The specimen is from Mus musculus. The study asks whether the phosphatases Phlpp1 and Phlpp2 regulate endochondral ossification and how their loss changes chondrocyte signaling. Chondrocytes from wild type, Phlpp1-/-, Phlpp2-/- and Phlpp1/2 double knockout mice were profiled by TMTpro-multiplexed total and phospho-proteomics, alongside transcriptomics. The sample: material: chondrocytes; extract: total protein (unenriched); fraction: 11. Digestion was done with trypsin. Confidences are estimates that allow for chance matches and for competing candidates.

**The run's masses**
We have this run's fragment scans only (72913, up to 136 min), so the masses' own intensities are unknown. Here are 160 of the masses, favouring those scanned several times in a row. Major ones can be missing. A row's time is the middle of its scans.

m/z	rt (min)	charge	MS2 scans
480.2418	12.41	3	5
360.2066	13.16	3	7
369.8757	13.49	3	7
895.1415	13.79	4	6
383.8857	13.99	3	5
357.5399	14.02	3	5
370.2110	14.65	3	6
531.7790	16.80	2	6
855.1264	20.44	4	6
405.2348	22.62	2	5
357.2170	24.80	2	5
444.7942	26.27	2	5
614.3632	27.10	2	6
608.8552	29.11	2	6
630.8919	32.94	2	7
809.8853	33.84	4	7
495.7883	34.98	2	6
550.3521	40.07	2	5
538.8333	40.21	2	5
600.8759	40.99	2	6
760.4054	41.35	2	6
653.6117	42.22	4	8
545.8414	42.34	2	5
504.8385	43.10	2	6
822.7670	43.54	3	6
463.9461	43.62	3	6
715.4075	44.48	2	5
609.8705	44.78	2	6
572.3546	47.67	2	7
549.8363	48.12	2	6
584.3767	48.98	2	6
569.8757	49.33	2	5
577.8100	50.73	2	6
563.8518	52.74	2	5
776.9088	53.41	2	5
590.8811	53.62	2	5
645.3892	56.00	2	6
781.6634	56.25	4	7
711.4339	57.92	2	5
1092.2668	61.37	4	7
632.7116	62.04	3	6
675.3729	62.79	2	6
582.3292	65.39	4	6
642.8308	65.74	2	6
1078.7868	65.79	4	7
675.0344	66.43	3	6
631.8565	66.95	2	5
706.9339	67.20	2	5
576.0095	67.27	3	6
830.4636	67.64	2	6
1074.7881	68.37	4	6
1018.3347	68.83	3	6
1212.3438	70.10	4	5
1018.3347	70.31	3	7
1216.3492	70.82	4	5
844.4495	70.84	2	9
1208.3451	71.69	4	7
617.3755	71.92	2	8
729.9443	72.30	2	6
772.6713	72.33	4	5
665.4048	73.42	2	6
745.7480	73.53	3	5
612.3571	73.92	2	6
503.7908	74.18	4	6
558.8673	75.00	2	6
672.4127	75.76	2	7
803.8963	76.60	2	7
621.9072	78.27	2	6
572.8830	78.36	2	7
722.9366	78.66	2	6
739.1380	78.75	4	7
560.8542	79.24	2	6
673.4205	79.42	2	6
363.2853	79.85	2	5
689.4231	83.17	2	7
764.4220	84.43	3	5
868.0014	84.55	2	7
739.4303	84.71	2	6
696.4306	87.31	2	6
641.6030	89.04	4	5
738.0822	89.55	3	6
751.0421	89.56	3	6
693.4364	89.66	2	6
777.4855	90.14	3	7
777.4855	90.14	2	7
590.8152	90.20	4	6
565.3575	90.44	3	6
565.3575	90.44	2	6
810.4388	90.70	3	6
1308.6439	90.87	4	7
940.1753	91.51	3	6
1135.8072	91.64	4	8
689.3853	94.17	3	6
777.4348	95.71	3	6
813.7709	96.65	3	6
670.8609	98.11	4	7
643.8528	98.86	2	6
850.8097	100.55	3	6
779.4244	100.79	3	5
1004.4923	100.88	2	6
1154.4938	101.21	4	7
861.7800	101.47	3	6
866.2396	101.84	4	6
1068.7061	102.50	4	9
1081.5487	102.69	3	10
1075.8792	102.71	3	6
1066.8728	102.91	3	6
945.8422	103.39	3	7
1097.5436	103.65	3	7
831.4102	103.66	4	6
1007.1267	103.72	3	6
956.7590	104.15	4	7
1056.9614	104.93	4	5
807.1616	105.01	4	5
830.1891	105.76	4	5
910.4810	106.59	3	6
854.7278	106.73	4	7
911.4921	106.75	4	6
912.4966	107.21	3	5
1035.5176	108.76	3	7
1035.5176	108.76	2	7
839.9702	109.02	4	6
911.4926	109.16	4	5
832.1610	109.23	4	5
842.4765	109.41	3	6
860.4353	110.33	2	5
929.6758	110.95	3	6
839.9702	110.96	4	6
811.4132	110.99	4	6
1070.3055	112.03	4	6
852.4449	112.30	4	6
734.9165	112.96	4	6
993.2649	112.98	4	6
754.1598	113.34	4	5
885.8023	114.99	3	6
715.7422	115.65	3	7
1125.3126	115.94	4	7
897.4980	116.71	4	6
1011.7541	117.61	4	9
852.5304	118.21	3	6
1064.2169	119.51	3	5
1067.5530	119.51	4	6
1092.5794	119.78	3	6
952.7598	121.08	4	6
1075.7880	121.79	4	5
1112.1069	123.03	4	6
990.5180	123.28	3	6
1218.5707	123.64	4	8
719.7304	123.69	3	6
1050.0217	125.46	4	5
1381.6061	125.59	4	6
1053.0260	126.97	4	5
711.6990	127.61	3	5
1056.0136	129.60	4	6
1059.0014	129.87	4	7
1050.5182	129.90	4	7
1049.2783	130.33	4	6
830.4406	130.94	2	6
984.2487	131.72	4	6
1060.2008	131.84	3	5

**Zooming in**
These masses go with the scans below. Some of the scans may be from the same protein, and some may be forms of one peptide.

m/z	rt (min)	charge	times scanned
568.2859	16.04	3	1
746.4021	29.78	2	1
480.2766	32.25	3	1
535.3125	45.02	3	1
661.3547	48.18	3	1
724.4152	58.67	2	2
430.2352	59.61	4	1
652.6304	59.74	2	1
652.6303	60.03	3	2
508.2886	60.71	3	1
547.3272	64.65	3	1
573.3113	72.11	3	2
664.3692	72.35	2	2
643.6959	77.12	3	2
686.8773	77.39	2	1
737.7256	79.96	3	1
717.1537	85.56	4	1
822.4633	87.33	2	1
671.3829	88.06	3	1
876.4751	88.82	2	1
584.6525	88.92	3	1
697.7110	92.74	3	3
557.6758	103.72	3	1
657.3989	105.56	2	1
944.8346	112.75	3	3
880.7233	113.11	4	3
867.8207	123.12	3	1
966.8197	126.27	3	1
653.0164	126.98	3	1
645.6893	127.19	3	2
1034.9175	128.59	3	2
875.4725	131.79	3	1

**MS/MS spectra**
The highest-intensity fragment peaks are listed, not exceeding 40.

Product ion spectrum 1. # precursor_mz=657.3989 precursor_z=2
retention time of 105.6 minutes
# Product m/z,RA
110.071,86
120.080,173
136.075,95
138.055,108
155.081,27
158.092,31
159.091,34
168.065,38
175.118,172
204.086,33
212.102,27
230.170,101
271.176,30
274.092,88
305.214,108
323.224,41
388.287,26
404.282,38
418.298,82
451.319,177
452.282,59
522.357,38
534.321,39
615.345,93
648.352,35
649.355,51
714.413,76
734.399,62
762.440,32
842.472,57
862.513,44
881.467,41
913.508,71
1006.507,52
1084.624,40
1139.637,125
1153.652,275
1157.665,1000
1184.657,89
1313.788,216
Potential peptides:
1. [TMTpro]-FYVQALLR, 99%
From: Kelch-like ECH-associated protein 1 (Keap1, Q9Z2X8)
Assignments:
1313.788 precursor
120.080 immonium F
175.118 y(1)
305.214 whole tag
136.075 immonium Y
615.345 b(2)
714.413 b(3)
913.508 b(5)
452.282 b(1)
842.472 b(4)
862.513 y(7)
158.092 y(1)-NH3
271.176 y(2)-NH3

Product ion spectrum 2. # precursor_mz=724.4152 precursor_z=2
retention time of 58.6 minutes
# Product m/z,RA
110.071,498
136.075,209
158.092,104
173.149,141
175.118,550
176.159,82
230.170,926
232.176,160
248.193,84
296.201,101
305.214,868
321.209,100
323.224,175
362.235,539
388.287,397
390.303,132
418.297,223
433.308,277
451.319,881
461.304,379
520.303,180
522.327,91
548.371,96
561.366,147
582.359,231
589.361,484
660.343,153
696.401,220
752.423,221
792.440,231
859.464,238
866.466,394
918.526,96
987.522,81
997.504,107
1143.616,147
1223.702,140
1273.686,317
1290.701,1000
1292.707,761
Potential peptides:
1. [TMTpro]-GVQYNMK[TMTpro], 99%
From: Rab-like protein 6 (Rabl6, Q5U3K5)
Assignments:
451.319 y(1)
305.214 whole tag
362.235 b(1)
589.361 b(3)
866.466 b(5)
461.304 b(2)
433.308 a(2)
859.464 y(4)
582.359 y(2)
752.423 b(4)
696.401 y(3)
136.075 immonium Y
561.366 a(3)
997.504 b(6)
987.522 y(5)

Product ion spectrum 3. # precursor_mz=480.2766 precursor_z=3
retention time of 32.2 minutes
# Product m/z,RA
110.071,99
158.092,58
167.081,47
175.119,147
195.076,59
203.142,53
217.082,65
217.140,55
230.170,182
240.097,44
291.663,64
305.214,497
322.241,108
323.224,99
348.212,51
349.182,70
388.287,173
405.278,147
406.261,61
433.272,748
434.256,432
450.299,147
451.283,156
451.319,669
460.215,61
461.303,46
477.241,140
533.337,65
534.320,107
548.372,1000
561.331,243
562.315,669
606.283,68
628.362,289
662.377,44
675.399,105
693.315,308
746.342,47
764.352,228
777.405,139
Potential peptides:
1. [TMTpro]-QQTDNPK[TMTpro], 99%
From: Utrophin (Utrn, E9Q6R7)
Assignments:
548.372 y(2)
433.272 b(1)
451.319 y(1)
305.214 whole tag
561.331 b(2)
405.278 a(1)
777.405 b(4)
533.337 a(2)
662.377 b(3)

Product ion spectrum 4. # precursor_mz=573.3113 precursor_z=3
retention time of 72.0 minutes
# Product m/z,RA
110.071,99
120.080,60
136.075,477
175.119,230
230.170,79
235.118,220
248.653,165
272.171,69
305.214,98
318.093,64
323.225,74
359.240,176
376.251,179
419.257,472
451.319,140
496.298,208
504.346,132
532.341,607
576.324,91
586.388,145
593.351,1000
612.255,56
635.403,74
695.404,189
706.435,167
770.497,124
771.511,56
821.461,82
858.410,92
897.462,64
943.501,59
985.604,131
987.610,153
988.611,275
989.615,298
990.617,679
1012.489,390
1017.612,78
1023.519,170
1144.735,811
Potential peptides:
1. [TMTpro]-NLYSDDIPHALR, 99%
From: Eukaryotic translation initiation factor 3 subunit E (Eif3e, P60229)
Assignments:
593.351 y(5)
532.341 b(2)
136.075 immonium Y
419.257 b(1)
1012.489 b(6)
175.119 y(1)
235.118 internal-PH
496.298 y(4)
695.404 b(3)
359.240 y(3)
1023.519 y(9)
706.435 y(6)
248.653 y(4)^2
504.346 a(2)
110.071 immonium H
305.214 whole tag
576.324 y(5)-NH3
821.461 y(7)
318.093 internal-SDD
897.462 b(5)

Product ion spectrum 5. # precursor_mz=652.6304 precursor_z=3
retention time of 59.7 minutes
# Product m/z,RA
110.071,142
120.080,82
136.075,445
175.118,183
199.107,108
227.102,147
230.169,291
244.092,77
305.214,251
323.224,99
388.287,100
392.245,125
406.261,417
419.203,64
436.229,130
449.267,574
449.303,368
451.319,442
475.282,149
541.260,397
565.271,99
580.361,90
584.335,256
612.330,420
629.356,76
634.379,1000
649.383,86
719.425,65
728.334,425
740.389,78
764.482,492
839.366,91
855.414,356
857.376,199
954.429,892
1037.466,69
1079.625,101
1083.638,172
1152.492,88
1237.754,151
Potential peptides:
1. [TMTpro]-SGYQDM[Oxidation]PEYENFR, 99%
From: Protein transport protein Sec23A (Sec23a, Q01405)
Assignments:
954.429 y(7)
449.267 b(2)
136.075 immonium Y
728.334 y(5)
612.330 b(3)
855.414 b(5)
584.335 a(3)
305.214 whole tag
857.376 y(6)
175.118 y(1)
227.102 internal-PE
436.229 y(3)
392.245 b(1)
199.107 internal-PE-CO
565.271 y(4)
839.366 y(6)-H2O
1152.492 y(9)-CH4SO
120.080 immonium F
740.389 b(4)
244.092 internal-QD
1037.466 y(8)-CH4SO
419.203 y(3)-NH3

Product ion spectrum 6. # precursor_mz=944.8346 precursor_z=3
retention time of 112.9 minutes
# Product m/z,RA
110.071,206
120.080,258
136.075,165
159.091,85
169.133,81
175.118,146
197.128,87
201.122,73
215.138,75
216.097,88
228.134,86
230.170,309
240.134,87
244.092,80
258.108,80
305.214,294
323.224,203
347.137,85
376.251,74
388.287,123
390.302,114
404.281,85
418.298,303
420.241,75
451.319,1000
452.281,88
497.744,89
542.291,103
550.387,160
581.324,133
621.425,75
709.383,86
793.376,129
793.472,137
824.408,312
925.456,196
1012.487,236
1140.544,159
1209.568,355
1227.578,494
Potential peptides:
1. [TMTpro]-FEQDTSQSMQVLVEIDQVK[TMTpro], 99%
From: Conserved oligomeric Golgi complex subunit 7 (Cog7, Q3UM29)
Assignments:
451.319 y(1)
1227.578 b(8)
1209.568 b(8)-H2O
824.408 b(4)
305.214 whole tag
120.080 immonium F
1012.487 b(6)
925.456 b(5)
550.387 y(2)
1140.544 b(7)
793.472 y(4)
581.324 b(2)
452.281 b(1)
216.097 internal-SQ
709.383 b(3)
228.134 internal-QV
347.137 internal-QSM
244.092 internal-QD
258.108 internal-EQ

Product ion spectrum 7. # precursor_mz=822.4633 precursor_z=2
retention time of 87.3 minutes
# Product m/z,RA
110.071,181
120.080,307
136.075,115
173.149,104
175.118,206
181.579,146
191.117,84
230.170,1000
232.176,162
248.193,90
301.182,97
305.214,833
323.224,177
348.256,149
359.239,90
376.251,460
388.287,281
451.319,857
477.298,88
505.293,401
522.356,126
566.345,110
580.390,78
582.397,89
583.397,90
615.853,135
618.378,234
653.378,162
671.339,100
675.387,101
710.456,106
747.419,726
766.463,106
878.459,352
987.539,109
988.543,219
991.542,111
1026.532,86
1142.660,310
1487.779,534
Potential peptides:
1. [TMTpro]-AELEMLSDK[TMTpro], 99%
From: Utrophin (Utrn, E9Q6R7)
Assignments:
451.319 y(1)
305.214 whole tag
747.419 b(4)
376.251 b(1)
505.293 b(2)
878.459 b(5)
618.378 b(3)
653.378 y(3)
348.256 a(1)
991.542 b(6)
566.345 y(2)
766.463 y(4)
477.298 a(2)

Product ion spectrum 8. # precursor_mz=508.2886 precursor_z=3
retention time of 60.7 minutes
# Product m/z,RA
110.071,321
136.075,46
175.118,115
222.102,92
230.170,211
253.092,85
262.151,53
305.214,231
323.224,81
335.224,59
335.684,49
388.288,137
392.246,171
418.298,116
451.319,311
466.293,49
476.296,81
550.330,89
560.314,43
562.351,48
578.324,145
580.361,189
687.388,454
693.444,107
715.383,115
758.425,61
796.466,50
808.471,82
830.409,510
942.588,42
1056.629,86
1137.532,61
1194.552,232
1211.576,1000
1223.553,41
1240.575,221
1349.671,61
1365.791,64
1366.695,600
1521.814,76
Potential peptides:
1. [TMTpro]-SWHDIEK[TMTpro], 99%
From: Protein transport protein Sec23A (Sec23a, Q01405) (or a close relative)
Assignments:
830.409 b(4)
687.388 a(3)
110.071 immonium H
451.319 y(1)
305.214 whole tag
580.361 y(2)
392.246 b(1)
578.324 b(2)
715.383 b(3)
693.444 y(3)
550.330 a(2)
808.471 y(4)
562.351 y(2)-H2O
560.314 b(2)-H2O

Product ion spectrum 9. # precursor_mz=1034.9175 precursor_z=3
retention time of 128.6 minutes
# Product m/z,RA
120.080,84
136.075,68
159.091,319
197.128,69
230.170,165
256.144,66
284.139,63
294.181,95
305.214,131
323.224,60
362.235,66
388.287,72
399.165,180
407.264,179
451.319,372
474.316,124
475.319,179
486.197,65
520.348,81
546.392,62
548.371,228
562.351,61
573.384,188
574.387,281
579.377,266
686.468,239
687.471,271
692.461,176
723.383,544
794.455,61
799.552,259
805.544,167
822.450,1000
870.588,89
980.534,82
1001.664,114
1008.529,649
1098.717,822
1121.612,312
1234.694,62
Potential peptides:
1. [TMTpro]-TTSEVWLIDGLSPWDPPVLIQK[TMTpro], 99%
From: Prolyl endopeptidase-like (Prepl, Q8C167)
Assignments:
822.450 b(5)
1098.717 y(7)
1008.529 b(6)
723.383 b(4)
451.319 y(1)
159.091 immonium W
1121.612 b(7)
579.377 y(2)
399.165 internal-PWD
407.264 internal-PPVL
692.461 y(3)
805.544 y(4)
305.214 whole tag
1001.664 y(6)
294.181 internal-PPV
980.534 a(6)
520.348 internal-PPVLI
197.128 internal-PV
256.144 internal-PW-CO
486.197 internal-SPWD
284.139 internal-PW
1234.694 b(8)
794.455 a(5)
562.351 y(2)-NH3

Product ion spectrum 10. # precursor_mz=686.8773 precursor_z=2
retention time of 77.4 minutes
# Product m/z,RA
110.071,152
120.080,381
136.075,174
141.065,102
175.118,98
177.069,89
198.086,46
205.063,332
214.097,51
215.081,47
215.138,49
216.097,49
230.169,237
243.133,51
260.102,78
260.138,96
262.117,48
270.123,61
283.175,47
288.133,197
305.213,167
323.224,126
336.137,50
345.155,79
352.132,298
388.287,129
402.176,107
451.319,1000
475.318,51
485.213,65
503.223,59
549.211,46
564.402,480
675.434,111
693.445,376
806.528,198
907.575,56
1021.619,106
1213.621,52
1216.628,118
Potential peptides:
1. M[Oxidation]GFGGTLEIK[TMTpro], 99%
From: Protein transport protein Sec23A (Sec23a, Q01405)
Assignments:
451.319 y(1)
564.402 y(2)
120.080 immonium F
693.445 y(3)
205.063 b(2)
352.132 b(3)
806.528 y(4)
288.133 b(3)-CH4SO
305.213 whole tag
675.434 y(3)-H2O
402.176 b(5)-CH4SO
1021.619 y(7)
141.065 b(2)-CH4SO
177.069 a(2)
345.155 b(4)-CH4SO
503.223 b(6)-CH4SO
907.575 y(5)
243.133 internal-LE
216.097 internal-GGT
215.138 internal-TL
262.117 internal-GFG
549.211 b(6)-H2O
198.086 internal-GGT-H2O

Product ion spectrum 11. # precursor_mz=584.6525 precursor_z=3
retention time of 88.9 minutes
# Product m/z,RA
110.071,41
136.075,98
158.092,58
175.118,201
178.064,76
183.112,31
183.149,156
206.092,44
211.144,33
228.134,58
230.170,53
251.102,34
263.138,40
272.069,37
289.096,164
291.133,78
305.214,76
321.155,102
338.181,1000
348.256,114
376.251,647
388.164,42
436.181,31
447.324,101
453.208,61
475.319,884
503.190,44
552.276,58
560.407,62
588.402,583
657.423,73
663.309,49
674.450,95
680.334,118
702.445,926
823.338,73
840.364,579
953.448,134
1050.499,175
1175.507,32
Potential peptides:
1. [TMTpro]-AVLNPLC[Carbamidomethyl]QVDYR, 99%
From: Protein transport protein Sec23A (Sec23a, Q01405)
Assignments:
338.181 y(2)
702.445 b(4)
475.319 b(2)
376.251 b(1)
588.402 b(3)
840.364 y(6)
175.118 y(1)
1050.499 y(8)
289.096 internal-C[Carbamidomethyl]Q
183.149 internal-PL-CO
953.448 y(7)
680.334 y(5)
348.256 a(1)
321.155 y(2)-NH3
447.324 a(2)
136.075 immonium Y
674.450 a(4)
305.214 whole tag
823.338 y(6)-NH3
560.407 a(3)
453.208 y(3)
158.092 y(1)-NH3
228.134 internal-LN
552.276 y(4)
663.309 y(5)-NH3
503.190 internal-C[Carbamidomethyl]QVD
388.164 internal-C[Carbamidomethyl]QV
211.144 internal-PL
436.181 y(3)-NH3

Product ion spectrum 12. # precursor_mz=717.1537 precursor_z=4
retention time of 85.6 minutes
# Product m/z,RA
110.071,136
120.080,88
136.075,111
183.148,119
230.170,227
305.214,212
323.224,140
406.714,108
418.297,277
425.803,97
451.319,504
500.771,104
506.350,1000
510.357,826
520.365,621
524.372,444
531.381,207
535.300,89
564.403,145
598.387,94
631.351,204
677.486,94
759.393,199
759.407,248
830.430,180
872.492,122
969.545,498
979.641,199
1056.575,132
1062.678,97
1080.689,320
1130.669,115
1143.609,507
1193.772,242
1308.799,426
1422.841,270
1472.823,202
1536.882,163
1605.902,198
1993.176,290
Potential peptides:
1. [TMTpro]-LK[TMTpro]ETIDNNSVSSPLQSLQQR, 99%
From: Eukaryotic translation initiation factor 3 subunit E (Eif3e, P60229)
Assignments:
1143.609 y(10)
969.545 y(8)
1308.799 b(6)
1080.689 b(4)
418.297 b(1)
1422.841 b(7)
759.407 y(6)
1193.772 b(5)
305.214 whole tag
631.351 y(5)
979.641 b(3)
1605.902 b(9)-H2O
1536.882 b(8)
1056.575 y(9)
872.492 y(7)
425.803 b(2)^2
1062.678 b(4)-H2O

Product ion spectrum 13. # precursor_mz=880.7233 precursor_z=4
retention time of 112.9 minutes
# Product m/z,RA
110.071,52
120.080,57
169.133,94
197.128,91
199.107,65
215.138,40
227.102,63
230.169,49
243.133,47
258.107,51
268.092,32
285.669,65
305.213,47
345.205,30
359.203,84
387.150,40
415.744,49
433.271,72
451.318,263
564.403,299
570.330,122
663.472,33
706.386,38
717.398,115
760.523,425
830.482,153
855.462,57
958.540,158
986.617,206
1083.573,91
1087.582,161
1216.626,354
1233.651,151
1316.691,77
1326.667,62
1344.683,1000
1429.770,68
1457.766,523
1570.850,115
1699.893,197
Potential peptides:
1. [TMTpro]-QHFIQEEQILEIDC[Carbamidomethyl]TMLTPEPVLK[TMTpro], 99%
From: Glycine--tRNA ligase (Gars1, Q9CZD3)
Assignments:
1344.683 b(8)
1457.766 b(9)
760.523 y(4)
1216.626 b(7)
564.403 y(2)
451.318 y(1)
986.617 y(6)
1699.893 b(11)
1087.582 b(6)
958.540 b(5)
830.482 b(4)
570.330 b(2)
1570.850 b(10)
717.398 b(3)
169.133 internal-PV-CO
197.128 internal-PV
359.203 b(3)^2
1316.691 a(8)
433.271 b(1)
1429.770 a(9)
285.669 b(2)^2
199.107 internal-TP
227.102 internal-PE
1326.667 b(8)-H2O
120.080 immonium F
110.071 immonium H
258.107 internal-QE
415.744 b(4)^2
243.133 internal-LE
305.213 whole tag
387.150 internal-QEE
215.138 internal-LT
663.472 y(3)

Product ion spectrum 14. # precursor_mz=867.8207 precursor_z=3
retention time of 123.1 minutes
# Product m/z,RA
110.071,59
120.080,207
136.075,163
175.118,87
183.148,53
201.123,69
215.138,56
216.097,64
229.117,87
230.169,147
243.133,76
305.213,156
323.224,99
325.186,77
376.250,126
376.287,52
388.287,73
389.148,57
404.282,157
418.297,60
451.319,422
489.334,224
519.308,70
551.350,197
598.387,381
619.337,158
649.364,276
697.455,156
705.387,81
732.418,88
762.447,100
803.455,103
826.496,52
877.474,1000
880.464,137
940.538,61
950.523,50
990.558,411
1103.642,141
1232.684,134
Potential peptides:
1. [TMTpro]-ALC[Carbamidomethyl]LDLLELNTTNEVFK[TMTpro], 99%
From: Utrophin (Utrn, E9Q6R7)
Assignments:
877.474 b(5)
451.319 y(1)
990.558 b(6)
598.387 y(2)
649.364 b(3)
489.334 b(2)
120.080 immonium F
697.455 y(3)
305.213 whole tag
1103.642 b(7)
1232.684 b(8)
376.250 b(1)
762.447 b(4)
229.117 internal-LD
243.133 internal-LE
201.123 internal-LD-CO
216.097 internal-NT
940.538 y(5)
389.148 internal-C[Carbamidomethyl]LD
215.138 internal-LE-CO
826.496 y(4)

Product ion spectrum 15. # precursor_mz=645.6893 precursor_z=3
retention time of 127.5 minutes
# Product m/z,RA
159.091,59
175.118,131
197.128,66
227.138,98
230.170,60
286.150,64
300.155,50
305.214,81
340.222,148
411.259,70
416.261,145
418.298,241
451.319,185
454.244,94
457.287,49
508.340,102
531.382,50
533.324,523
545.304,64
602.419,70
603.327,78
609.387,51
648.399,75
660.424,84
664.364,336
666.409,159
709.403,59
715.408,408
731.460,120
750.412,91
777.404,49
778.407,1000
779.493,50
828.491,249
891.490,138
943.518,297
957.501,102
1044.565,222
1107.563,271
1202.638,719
Potential peptides:
1. [TMTpro]-IDMNLTDLLGELQR, 99%
From: Protein transport protein Sec23A (Sec23a, Q01405) (or a close relative)
Assignments:
778.407 b(4)
1202.638 b(8)-H2O
533.324 b(2)
715.408 y(6)
664.364 b(3)
943.518 y(8)
1107.563 b(7)
828.491 y(7)
418.298 b(1)
1044.565 y(9)
416.261 y(3)
891.490 b(5)
175.118 y(1)
750.412 a(4)
305.214 whole tag
286.150 y(2)-NH3
545.304 y(4)
300.155 internal-LGE

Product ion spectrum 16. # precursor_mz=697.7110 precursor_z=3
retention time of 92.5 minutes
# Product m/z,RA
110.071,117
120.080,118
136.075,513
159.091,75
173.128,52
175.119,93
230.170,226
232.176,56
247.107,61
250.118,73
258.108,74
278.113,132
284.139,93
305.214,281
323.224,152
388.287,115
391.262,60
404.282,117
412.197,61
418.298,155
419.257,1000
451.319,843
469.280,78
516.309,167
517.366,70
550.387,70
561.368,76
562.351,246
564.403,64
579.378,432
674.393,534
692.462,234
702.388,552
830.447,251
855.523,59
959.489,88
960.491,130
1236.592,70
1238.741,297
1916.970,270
Potential peptides:
1. [TMTpro]-NPWQEYNYLQK[TMTpro], 99%
From: Conserved oligomeric Golgi complex subunit 7 (Cog7, Q3UM29)
Assignments:
419.257 b(1)
451.319 y(1)
702.388 b(3)
674.393 a(3)
136.075 immonium Y
579.378 y(2)
305.214 whole tag
830.447 b(4)
562.351 y(2)-NH3
692.462 y(3)
516.309 b(2)
278.113 internal-YN
284.139 internal-PW
959.489 b(5)
561.368 y(2)-H2O
159.091 immonium W
258.108 internal-QE
250.118 internal-YN-CO
1236.592 b(7)
412.197 internal-PWQ
391.262 a(1)
855.523 y(4)

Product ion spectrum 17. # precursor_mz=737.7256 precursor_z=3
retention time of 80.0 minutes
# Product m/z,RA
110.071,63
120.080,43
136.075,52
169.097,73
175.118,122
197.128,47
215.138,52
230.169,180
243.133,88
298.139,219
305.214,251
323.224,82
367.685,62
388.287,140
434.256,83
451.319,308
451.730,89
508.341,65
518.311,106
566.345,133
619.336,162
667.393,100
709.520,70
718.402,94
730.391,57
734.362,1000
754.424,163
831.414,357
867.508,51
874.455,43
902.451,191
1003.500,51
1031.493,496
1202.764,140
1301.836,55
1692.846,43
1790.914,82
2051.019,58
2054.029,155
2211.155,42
Potential peptides:
1. [TMTpro]-EGQDPAELEALSTDK[TMTpro], 99%
From: Cytoplasmic 60S subunit biogenesis factor ZNF622 (Znf622, Q91VY9)
Assignments:
734.362 b(4)
1031.493 b(7)
831.414 b(5)
451.319 y(1)
305.214 whole tag
298.139 internal-PAE
902.451 b(6)
754.424 y(4)
619.336 b(3)
566.345 y(2)
667.393 y(3)
243.133 internal-EL
434.256 b(1)
169.097 internal-PA
215.138 internal-EL-CO
867.508 y(5)
1003.500 a(7)
874.455 a(6)
2211.155 precursor

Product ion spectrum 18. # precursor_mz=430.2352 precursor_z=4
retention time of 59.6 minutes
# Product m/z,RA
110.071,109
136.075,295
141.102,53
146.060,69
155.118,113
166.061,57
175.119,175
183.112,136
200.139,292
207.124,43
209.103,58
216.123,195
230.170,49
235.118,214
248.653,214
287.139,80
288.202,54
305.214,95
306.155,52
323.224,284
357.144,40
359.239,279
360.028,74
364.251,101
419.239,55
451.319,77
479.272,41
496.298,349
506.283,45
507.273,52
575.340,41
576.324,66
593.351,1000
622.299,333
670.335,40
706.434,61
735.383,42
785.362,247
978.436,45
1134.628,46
The same neutral mass as scan 4, in a different charge state, but 12 min earlier. Recurring here: scan 4's y(1), y(3), y(4), y(4)^2, y(5) and y(6).
Potential peptides:
1. [TMTpro]-NLYSDDIPHALR, 99%
From: Eukaryotic translation initiation factor 3 subunit E (Eif3e, P60229)
Assignments:
593.351 y(5)
496.298 y(4)
136.075 immonium Y
359.239 y(3)
235.118 internal-PH
248.653 y(4)^2
175.119 y(1)
110.071 immonium H
305.214 whole tag
576.324 y(5)-NH3
706.434 y(6)
209.103 internal-HA
419.239 internal-IPHA
288.202 y(2)
306.155 internal-PHA
207.124 internal-PH-CO
479.272 y(4)-NH3

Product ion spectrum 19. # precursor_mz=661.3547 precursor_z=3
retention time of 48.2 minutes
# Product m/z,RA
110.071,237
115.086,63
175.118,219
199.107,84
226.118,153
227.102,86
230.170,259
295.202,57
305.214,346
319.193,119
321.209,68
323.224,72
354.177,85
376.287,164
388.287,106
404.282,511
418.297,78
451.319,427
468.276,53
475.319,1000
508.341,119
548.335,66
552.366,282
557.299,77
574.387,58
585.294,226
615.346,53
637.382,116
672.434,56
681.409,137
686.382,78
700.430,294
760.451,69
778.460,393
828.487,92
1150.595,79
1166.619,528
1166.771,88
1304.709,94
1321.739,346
Potential peptides:
1. [TMTpro]-VAPQQC[Carbamidomethyl]SEPETK[TMTpro], 99%
From: Rab-like protein 6 (Rabl6, Q5U3K5)
Assignments:
475.319 b(2)
404.282 b(1)
451.319 y(1)
778.460 y(4)
305.214 whole tag
700.430 b(4)
552.366 y(2)
376.287 a(1)
226.118 internal-PQ
681.409 y(3)
828.487 b(5)
227.102 internal-EP
354.177 internal-PQQ
199.107 internal-EP-CO
760.451 y(4)-H2O
672.434 a(4)

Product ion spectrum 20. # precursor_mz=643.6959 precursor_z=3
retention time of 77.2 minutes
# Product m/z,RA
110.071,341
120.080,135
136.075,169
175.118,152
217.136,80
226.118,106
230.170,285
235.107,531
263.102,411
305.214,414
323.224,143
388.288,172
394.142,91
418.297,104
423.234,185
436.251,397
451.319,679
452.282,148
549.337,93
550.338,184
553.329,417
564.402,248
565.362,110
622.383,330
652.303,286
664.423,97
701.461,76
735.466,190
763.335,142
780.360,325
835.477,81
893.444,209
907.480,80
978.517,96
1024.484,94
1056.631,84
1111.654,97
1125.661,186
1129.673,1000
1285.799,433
Potential peptides:
1. [TMTpro]-FTPQEAYSHLK[TMTpro], 99%
From: Elongation factor-like GTPase 1 (Efl1, Q8C0D5)
Assignments:
451.319 y(1)
553.329 b(2)
305.214 whole tag
110.071 immonium H
622.383 a(3)
564.402 y(2)
136.075 immonium Y
452.282 b(1)
120.080 immonium F
978.517 b(6)
907.480 b(5)
701.461 y(3)

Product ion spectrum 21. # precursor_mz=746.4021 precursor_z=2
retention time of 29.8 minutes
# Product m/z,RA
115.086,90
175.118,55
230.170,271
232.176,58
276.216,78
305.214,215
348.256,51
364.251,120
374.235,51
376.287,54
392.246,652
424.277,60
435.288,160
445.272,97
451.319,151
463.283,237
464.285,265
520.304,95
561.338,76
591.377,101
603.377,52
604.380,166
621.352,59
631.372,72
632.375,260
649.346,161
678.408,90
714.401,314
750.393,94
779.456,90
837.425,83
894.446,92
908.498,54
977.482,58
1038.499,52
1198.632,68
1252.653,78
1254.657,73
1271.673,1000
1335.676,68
Potential peptides:
1. [TMTpro]-SQETSGM[Oxidation]K[TMTpro], 99%
From: Utrophin (Utrn, E9Q6R7)
Assignments:
392.246 b(1)
714.401 precursor-CH4SO^2
305.214 whole tag
649.346 b(3)
451.319 y(1)
364.251 a(1)
591.377 y(3)-CH4SO
520.304 b(2)
750.393 b(4)
894.446 b(6)
779.456 y(5)-CH4SO
678.408 y(4)-CH4SO
837.425 b(5)
621.352 a(3)
977.482 b(7)-CH4SO
908.498 y(6)-CH4SO

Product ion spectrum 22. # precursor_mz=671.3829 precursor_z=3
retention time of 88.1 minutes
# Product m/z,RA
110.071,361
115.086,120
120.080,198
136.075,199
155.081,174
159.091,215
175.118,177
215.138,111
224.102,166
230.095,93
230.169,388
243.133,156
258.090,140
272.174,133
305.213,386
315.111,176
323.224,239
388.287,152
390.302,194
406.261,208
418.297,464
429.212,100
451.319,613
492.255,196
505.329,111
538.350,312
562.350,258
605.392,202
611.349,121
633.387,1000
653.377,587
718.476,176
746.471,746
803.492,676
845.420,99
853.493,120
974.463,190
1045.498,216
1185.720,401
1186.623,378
Potential peptides:
1. [TMTpro]-ISGAIGPC[Carbamidomethyl]VSLN[Deamidated]SK[TMTpro], 99%
From: Protein transport protein Sec23A (Sec23a, Q01405)
Assignments:
633.387 b(4)
746.471 b(5)
803.492 b(6)
451.319 y(1)
653.377 y(3)
418.297 b(1)
305.213 whole tag
538.350 y(2)
562.350 b(3)
605.392 a(4)
390.302 a(1)
315.111 internal-GPC[Carbamidomethyl]
718.476 a(5)
155.081 internal-GP
258.090 internal-PC[Carbamidomethyl]
853.493 y(5)
505.329 b(2)
230.095 internal-PC[Carbamidomethyl]-CO

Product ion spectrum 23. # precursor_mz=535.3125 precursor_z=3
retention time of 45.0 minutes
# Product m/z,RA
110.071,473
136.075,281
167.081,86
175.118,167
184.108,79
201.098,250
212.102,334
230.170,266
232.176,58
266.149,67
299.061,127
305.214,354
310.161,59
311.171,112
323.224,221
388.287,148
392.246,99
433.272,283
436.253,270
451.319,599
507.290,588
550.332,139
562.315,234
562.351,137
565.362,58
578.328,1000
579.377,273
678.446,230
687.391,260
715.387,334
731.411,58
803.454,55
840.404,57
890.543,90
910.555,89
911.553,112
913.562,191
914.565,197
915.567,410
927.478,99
Potential peptides:
1. [TMTpro]-MAAHPNVQK[TMTpro], 99%
From: Utrophin (Utrn, E9Q6R7)
Assignments:
578.328 b(3)
451.319 y(1)
507.290 b(2)
110.071 immonium H
305.214 whole tag
212.102 internal-PN
715.387 b(4)
579.377 y(2)
436.253 b(1)
687.391 a(4)
678.446 y(3)
550.332 a(3)
562.351 y(2)-NH3
311.171 internal-PNV
184.108 internal-PN-CO

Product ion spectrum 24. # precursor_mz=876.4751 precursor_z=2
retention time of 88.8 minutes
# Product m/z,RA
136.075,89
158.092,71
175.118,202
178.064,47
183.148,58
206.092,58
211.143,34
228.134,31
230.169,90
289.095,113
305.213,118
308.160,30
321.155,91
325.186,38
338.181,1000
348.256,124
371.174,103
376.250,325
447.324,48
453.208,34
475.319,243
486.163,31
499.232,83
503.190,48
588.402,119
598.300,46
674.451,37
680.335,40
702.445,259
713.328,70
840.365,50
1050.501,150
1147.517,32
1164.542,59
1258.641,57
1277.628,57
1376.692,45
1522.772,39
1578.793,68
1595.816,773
The same neutral mass as scan 11, in a different charge state and at about the same time. The peaks in common include scan 11's b(3), b(4), y(1), y(2), y(3), y(5), y(6) and y(8).
Potential peptides:
1. [TMTpro]-AVLNPLC[Carbamidomethyl]QVDYR, 99%
From: Protein transport protein Sec23A (Sec23a, Q01405)
Assignments:
338.181 y(2)
376.250 b(1)
702.445 b(4)
475.319 b(2)
175.118 y(1)
1050.501 y(8)
348.256 a(1)
588.402 b(3)
305.213 whole tag
289.095 internal-C[Carbamidomethyl]Q
371.174 internal-PLC[Carbamidomethyl]
321.155 y(2)-NH3
136.075 immonium Y
499.232 internal-PLC[Carbamidomethyl]Q
158.092 y(1)-NH3
713.328 internal-PLC[Carbamidomethyl]QVD
1164.542 y(9)
183.148 internal-PL-CO
1277.628 y(10)
840.365 y(6)
503.190 internal-C[Carbamidomethyl]QVD
447.324 a(2)
598.300 internal-PLC[Carbamidomethyl]QV
1376.692 y(11)
680.335 y(5)
325.186 internal-LNP
674.451 a(4)
453.208 y(3)
211.143 internal-PL
1147.517 y(9)-NH3
228.134 internal-LN

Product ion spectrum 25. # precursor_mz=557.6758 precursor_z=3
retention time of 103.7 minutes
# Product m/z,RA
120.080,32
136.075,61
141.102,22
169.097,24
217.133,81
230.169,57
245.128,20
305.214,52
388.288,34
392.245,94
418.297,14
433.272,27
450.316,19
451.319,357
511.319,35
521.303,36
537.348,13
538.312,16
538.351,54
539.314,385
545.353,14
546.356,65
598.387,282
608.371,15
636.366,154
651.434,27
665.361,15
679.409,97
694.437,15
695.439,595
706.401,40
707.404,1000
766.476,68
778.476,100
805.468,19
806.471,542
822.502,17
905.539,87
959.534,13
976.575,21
Potential peptides:
1. [TMTpro]-SFPAVVAPFK[TMTpro], 99%
From: Glycine--tRNA ligase (Gars1, Q9CZD3)
Assignments:
707.404 b(4)
695.439 y(3)
806.471 b(5)
539.314 b(2)
451.319 y(1)
598.387 y(2)
636.366 b(3)
778.476 a(5)
679.409 a(4)
392.245 b(1)
905.539 b(6)
217.133 internal-FP-CO
766.476 y(4)
305.214 whole tag
521.303 b(2)-H2O
511.319 a(2)
120.080 immonium F
433.272 y(5)^2
169.097 internal-PA
141.102 internal-PA-CO
976.575 b(7)
245.128 internal-FP
608.371 a(3)

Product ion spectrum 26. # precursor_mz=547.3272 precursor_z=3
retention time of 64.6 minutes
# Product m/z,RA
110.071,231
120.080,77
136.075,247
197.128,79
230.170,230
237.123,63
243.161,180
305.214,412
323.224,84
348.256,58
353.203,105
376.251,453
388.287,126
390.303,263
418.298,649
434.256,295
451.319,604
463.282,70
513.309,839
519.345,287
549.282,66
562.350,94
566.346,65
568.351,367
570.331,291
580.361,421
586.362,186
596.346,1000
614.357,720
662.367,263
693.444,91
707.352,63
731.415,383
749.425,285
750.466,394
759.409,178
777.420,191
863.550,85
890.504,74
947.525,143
Potential peptides:
1. [TMTpro]-AHTYLGIEK[TMTpro], 99%
From: Utrophin (Utrn, E9Q6R7)
Assignments:
596.346 b(3)-H2O
513.309 b(2)
614.357 b(3)
451.319 y(1)
376.251 b(1)
580.361 y(2)
305.214 whole tag
750.466 y(4)
749.425 a(4)
136.075 immonium Y
110.071 immonium H
777.420 b(4)
586.362 a(3)
759.409 b(4)-H2O
947.525 b(6)
562.350 y(2)-H2O
693.444 y(3)
863.550 y(5)
890.504 b(5)
348.256 a(1)

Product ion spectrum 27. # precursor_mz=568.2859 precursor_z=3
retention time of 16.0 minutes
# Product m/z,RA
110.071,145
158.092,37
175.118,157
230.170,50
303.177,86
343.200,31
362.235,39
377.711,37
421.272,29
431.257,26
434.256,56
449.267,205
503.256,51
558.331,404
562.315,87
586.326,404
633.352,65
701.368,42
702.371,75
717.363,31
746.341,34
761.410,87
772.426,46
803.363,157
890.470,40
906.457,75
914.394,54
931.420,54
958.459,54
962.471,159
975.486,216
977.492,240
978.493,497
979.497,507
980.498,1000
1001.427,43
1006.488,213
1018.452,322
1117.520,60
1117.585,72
Potential peptides:
1. [TMTpro]-GSHVSQGNEAEQR, 99%
From: BRCA1-A complex subunit RAP80 (Uimc1, Q5U5Q9)
Assignments:
586.326 b(3)
558.331 a(3)
1018.452 y(9)
449.267 b(2)
803.363 y(7)
175.118 y(1)
110.071 immonium H
303.177 y(2)
1117.520 y(10)
914.394 y(8)-NH3
931.420 y(8)
503.256 y(4)
772.426 b(5)
1001.427 y(9)-NH3
362.235 b(1)
158.092 y(1)-NH3
377.711 b(5)-H2O^2
746.341 y(6)
343.200 b(4)^2
421.272 a(2)
431.257 b(2)-H2O

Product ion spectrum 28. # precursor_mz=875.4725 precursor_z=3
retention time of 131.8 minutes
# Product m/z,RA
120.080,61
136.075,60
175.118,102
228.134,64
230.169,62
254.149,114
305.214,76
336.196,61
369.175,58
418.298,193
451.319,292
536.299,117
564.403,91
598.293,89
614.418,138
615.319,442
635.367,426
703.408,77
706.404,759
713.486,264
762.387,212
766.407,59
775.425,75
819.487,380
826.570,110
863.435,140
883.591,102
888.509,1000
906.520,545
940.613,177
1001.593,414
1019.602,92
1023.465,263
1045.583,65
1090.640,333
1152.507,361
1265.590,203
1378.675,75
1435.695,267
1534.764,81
Potential peptides:
1. [TMTpro]-SSGVALSIAVGLLEC[Carbamidomethyl]TFPNTGAR, 99%
From: Protein transport protein Sec23A (Sec23a, Q01405)
Assignments:
888.509 b(7)-H2O
706.404 b(5)
906.520 b(7)
615.319 y(6)
635.367 b(4)
1001.593 b(8)-H2O
819.487 b(6)
1152.507 y(10)
1090.640 b(9)
1435.695 y(13)
1023.465 y(9)
762.387 y(7)
1265.590 y(11)
863.435 y(8)
536.299 b(3)
175.118 y(1)
1019.602 b(8)
598.293 y(6)-NH3
1534.764 y(14)
305.214 whole tag
1378.675 y(12)
228.134 internal-GVA
120.080 immonium F

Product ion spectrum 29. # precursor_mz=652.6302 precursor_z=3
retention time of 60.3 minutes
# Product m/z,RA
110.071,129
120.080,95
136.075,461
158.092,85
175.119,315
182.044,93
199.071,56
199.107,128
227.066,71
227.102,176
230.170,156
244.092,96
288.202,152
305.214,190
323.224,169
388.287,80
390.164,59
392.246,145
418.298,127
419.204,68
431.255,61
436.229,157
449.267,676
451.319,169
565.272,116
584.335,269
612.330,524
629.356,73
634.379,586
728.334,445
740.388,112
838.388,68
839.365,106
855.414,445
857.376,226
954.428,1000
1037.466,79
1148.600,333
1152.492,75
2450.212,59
Same precursor as scan 5. Shared peaks include that scan's b(4), b(5), y(1), y(3), y(4), y(5), y(6) and y(7).
Potential peptides:
1. [TMTpro]-SGYQDM[Oxidation]PEYENFR, 99%
From: Protein transport protein Sec23A (Sec23a, Q01405)
Assignments:
954.428 y(7)
449.267 b(2)
612.330 b(3)
136.075 immonium Y
728.334 y(5)
855.414 b(5)
175.119 y(1)
584.335 a(3)
857.376 y(6)
305.214 whole tag
227.102 internal-PE
436.229 y(3)
392.246 b(1)
199.107 internal-PE-CO
565.272 y(4)
740.388 b(4)
839.365 y(6)-H2O
244.092 internal-QD
120.080 immonium F
158.092 y(1)-NH3
1037.466 y(8)-CH4SO
1152.492 y(9)-CH4SO
838.388 b(5)-NH3
419.204 y(3)-NH3
431.255 b(2)-H2O
390.164 internal-PEY

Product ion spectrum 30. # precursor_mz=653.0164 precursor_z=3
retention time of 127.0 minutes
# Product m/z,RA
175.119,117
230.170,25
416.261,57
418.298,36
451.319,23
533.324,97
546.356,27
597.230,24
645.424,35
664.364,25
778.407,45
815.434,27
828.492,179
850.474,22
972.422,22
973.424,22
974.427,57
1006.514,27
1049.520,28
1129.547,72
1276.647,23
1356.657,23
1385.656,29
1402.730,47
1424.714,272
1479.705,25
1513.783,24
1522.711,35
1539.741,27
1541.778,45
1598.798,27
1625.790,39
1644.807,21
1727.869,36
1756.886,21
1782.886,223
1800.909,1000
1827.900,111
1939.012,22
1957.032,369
Relative to scan 15, this peptide measures about 21.98 Da heavier. Recurring here: that scan's b(1), b(2), b(3), b(4), y(1), y(3) and y(7). Shifted by that mass: scan 15's b(7) to 1129.547.
Potential peptides:
1. [TMTpro]-IDMNLTDLLGELQR with a sodium ion in place of a proton (+21.982 Da); the site is not settled, 90%
From: Protein transport protein Sec23A (Sec23a, Q01405) (or a close relative)
Assignments:
1957.032 precursor
1424.714 y(12)
828.492 y(7)
175.119 y(1)
533.324 b(2)
1129.547 b(7)
416.261 y(3)
778.407 b(4)
1541.778 b(11)
418.298 b(1)
1522.711 y(13)-NH3
1049.520 y(9)-NH3
1539.741 y(13)
664.364 b(3)
1513.783 a(11)
1276.647 y(11)-NH3

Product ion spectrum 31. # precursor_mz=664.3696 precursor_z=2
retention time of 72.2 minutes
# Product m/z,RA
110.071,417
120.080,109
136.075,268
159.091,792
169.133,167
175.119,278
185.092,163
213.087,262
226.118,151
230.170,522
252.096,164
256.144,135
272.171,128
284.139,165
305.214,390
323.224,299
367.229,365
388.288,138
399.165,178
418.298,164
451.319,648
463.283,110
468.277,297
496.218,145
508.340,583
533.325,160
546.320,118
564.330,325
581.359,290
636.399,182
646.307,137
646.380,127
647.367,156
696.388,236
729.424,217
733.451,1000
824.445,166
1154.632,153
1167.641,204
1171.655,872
Potential peptides:
1. DPWPVPQGK[TMTpro], 99%
From: Protein transport protein Sec23A (Sec23a, Q01405)
Assignments:
733.451 y(4)
159.091 immonium W
451.319 y(1)
508.340 y(2)
305.214 whole tag
367.229 y(4)^2
213.087 b(2)
636.399 y(3)
399.165 b(3)
185.092 a(2)
496.218 b(4)

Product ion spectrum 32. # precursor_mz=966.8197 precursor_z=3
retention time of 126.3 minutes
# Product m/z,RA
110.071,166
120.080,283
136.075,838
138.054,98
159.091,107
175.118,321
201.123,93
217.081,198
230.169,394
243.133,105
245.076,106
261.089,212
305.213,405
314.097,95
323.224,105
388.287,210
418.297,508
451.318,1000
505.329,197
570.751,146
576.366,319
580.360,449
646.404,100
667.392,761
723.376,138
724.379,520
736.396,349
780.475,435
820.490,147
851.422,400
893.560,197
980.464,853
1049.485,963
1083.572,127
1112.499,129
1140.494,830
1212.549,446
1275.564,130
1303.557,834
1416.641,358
Potential peptides:
1. [TMTpro]-LSAC[Carbamidomethyl]DEC[Carbamidomethyl]YISEMELLLSEK[TMTpro], 99%
From: Glycine--tRNA ligase (Gars1, Q9CZD3)
Assignments:
451.318 y(1)
980.464 b(6)
136.075 immonium Y
1303.557 b(8)
1140.494 b(7)
667.392 y(3)
418.297 b(1)
580.360 y(2)
780.475 y(4)
305.213 whole tag
851.422 b(5)
1416.641 b(9)
736.396 b(4)
576.366 b(3)
261.089 internal-EM
217.081 internal-SE
505.329 b(2)
893.560 y(5)
1275.564 a(8)
1112.499 a(7)
245.076 internal-DE
243.133 internal-EL
201.123 internal-IS

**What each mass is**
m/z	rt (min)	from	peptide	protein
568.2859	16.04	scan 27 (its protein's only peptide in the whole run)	[TMTpro]-GSHVSQGNEAEQR	Uimc1 (rests on one peptide)
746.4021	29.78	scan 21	[TMTpro]-SQETSGM[Oxidation]K[TMTpro]	Utrn
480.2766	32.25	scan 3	[TMTpro]-QQTDNPK[TMTpro]	Utrn
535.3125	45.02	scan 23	[TMTpro]-MAAHPNVQK[TMTpro]	Utrn
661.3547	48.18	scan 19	[TMTpro]-VAPQQC[Carbamidomethyl]SEPETK[TMTpro]	Rabl6
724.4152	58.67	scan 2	[TMTpro]-GVQYNMK[TMTpro]	Rabl6
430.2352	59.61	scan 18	[TMTpro]-NLYSDDIPHALR	Eif3e
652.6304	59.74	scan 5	[TMTpro]-SGYQDM[Oxidation]PEYENFR	Sec23a
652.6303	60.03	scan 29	[TMTpro]-SGYQDM[Oxidation]PEYENFR	Sec23a
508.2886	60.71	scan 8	[TMTpro]-SWHDIEK[TMTpro]	Sec23a (or a close relative)
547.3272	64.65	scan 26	[TMTpro]-AHTYLGIEK[TMTpro]	Utrn
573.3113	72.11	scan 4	[TMTpro]-NLYSDDIPHALR	Eif3e
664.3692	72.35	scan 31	DPWPVPQGK[TMTpro]	Sec23a
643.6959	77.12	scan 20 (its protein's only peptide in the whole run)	[TMTpro]-FTPQEAYSHLK[TMTpro]	Efl1 (rests on one peptide)
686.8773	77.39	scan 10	M[Oxidation]GFGGTLEIK[TMTpro]	Sec23a
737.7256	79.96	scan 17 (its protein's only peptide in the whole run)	[TMTpro]-EGQDPAELEALSTDK[TMTpro]	Znf622 (rests on one peptide)
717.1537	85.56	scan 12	[TMTpro]-LK[TMTpro]ETIDNNSVSSPLQSLQQR	Eif3e
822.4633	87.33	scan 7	[TMTpro]-AELEMLSDK[TMTpro]	Utrn
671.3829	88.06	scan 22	[TMTpro]-ISGAIGPC[Carbamidomethyl]VSLN[Deamidated]SK[TMTpro]	Sec23a
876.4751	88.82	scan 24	[TMTpro]-AVLNPLC[Carbamidomethyl]QVDYR	Sec23a
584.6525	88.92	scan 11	[TMTpro]-AVLNPLC[Carbamidomethyl]QVDYR	Sec23a
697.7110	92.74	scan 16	[TMTpro]-NPWQEYNYLQK[TMTpro]	Cog7
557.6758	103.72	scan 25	[TMTpro]-SFPAVVAPFK[TMTpro]	Gars1
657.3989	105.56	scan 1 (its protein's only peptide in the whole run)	[TMTpro]-FYVQALLR	Keap1 (rests on one peptide)
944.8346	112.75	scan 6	[TMTpro]-FEQDTSQSMQVLVEIDQVK[TMTpro]	Cog7
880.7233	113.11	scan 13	[TMTpro]-QHFIQEEQILEIDC[Carbamidomethyl]TMLTPEPVLK[TMTpro]	Gars1
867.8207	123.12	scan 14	[TMTpro]-ALC[Carbamidomethyl]LDLLELNTTNEVFK[TMTpro]	Utrn
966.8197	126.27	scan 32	[TMTpro]-LSAC[Carbamidomethyl]DEC[Carbamidomethyl]YISEMELLLSEK[TMTpro]	Gars1
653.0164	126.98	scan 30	[TMTpro]-IDMNLTDLLGELQR + a sodium ion in place of a proton (+21.982 Da) (site open)	Sec23a (or a close relative)
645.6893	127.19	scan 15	[TMTpro]-IDMNLTDLLGELQR	Sec23a (or a close relative)
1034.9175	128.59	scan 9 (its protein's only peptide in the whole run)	[TMTpro]-TTSEVWLIDGLSPWDPPVLIQK[TMTpro]	Prepl (rests on one peptide)
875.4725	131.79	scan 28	[TMTpro]-SSGVALSIAVGLLEC[Carbamidomethyl]TFPNTGAR	Sec23a

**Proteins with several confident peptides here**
- Scans 2 and 19: 2 peptides of Rab-like protein 6 (Rabl6, Q5U3K5). These scans cover residues 39-45 and 496-507 of its 725 residues.
- Scans 3, 7, 14, 21, 23 and 26: 6 peptides of Utrophin (Utrn, E9Q6R7). These scans cover residues 218-226, 721-728, 1506-1512, 2142-2150, 2197-2205 and 2873-2889 of its 3430 residues.
- Scans 4, 12 and 18: 2 peptides of Eukaryotic translation initiation factor 3 subunit E (Eif3e, P60229). These scans cover residues 60-71 and 192-211 of its 445 residues.
- Scans 5, 8, 10, 11, 15, 22, 24, 28, 29, 30 and 31: 8 peptides of Protein transport protein Sec23A (Sec23a, Q01405). These scans cover residues 68-79, 236-258, 263-285, 312-318, 400-409, 416-429 and 670-682 of its 765 residues. 2 of the peptides could also come from a close relative.
- Scans 6 and 16: 2 peptides of Conserved oligomeric Golgi complex subunit 7 (Cog7, Q3UM29). These scans cover residues 97-115 and 527-537 of its 770 residues.
- Scans 13, 25 and 32: 3 peptides of Glycine--tRNA ligase (Gars1, Q9CZD3). These scans cover residues 157-180, 509-527 and 596-605 of its 729 residues.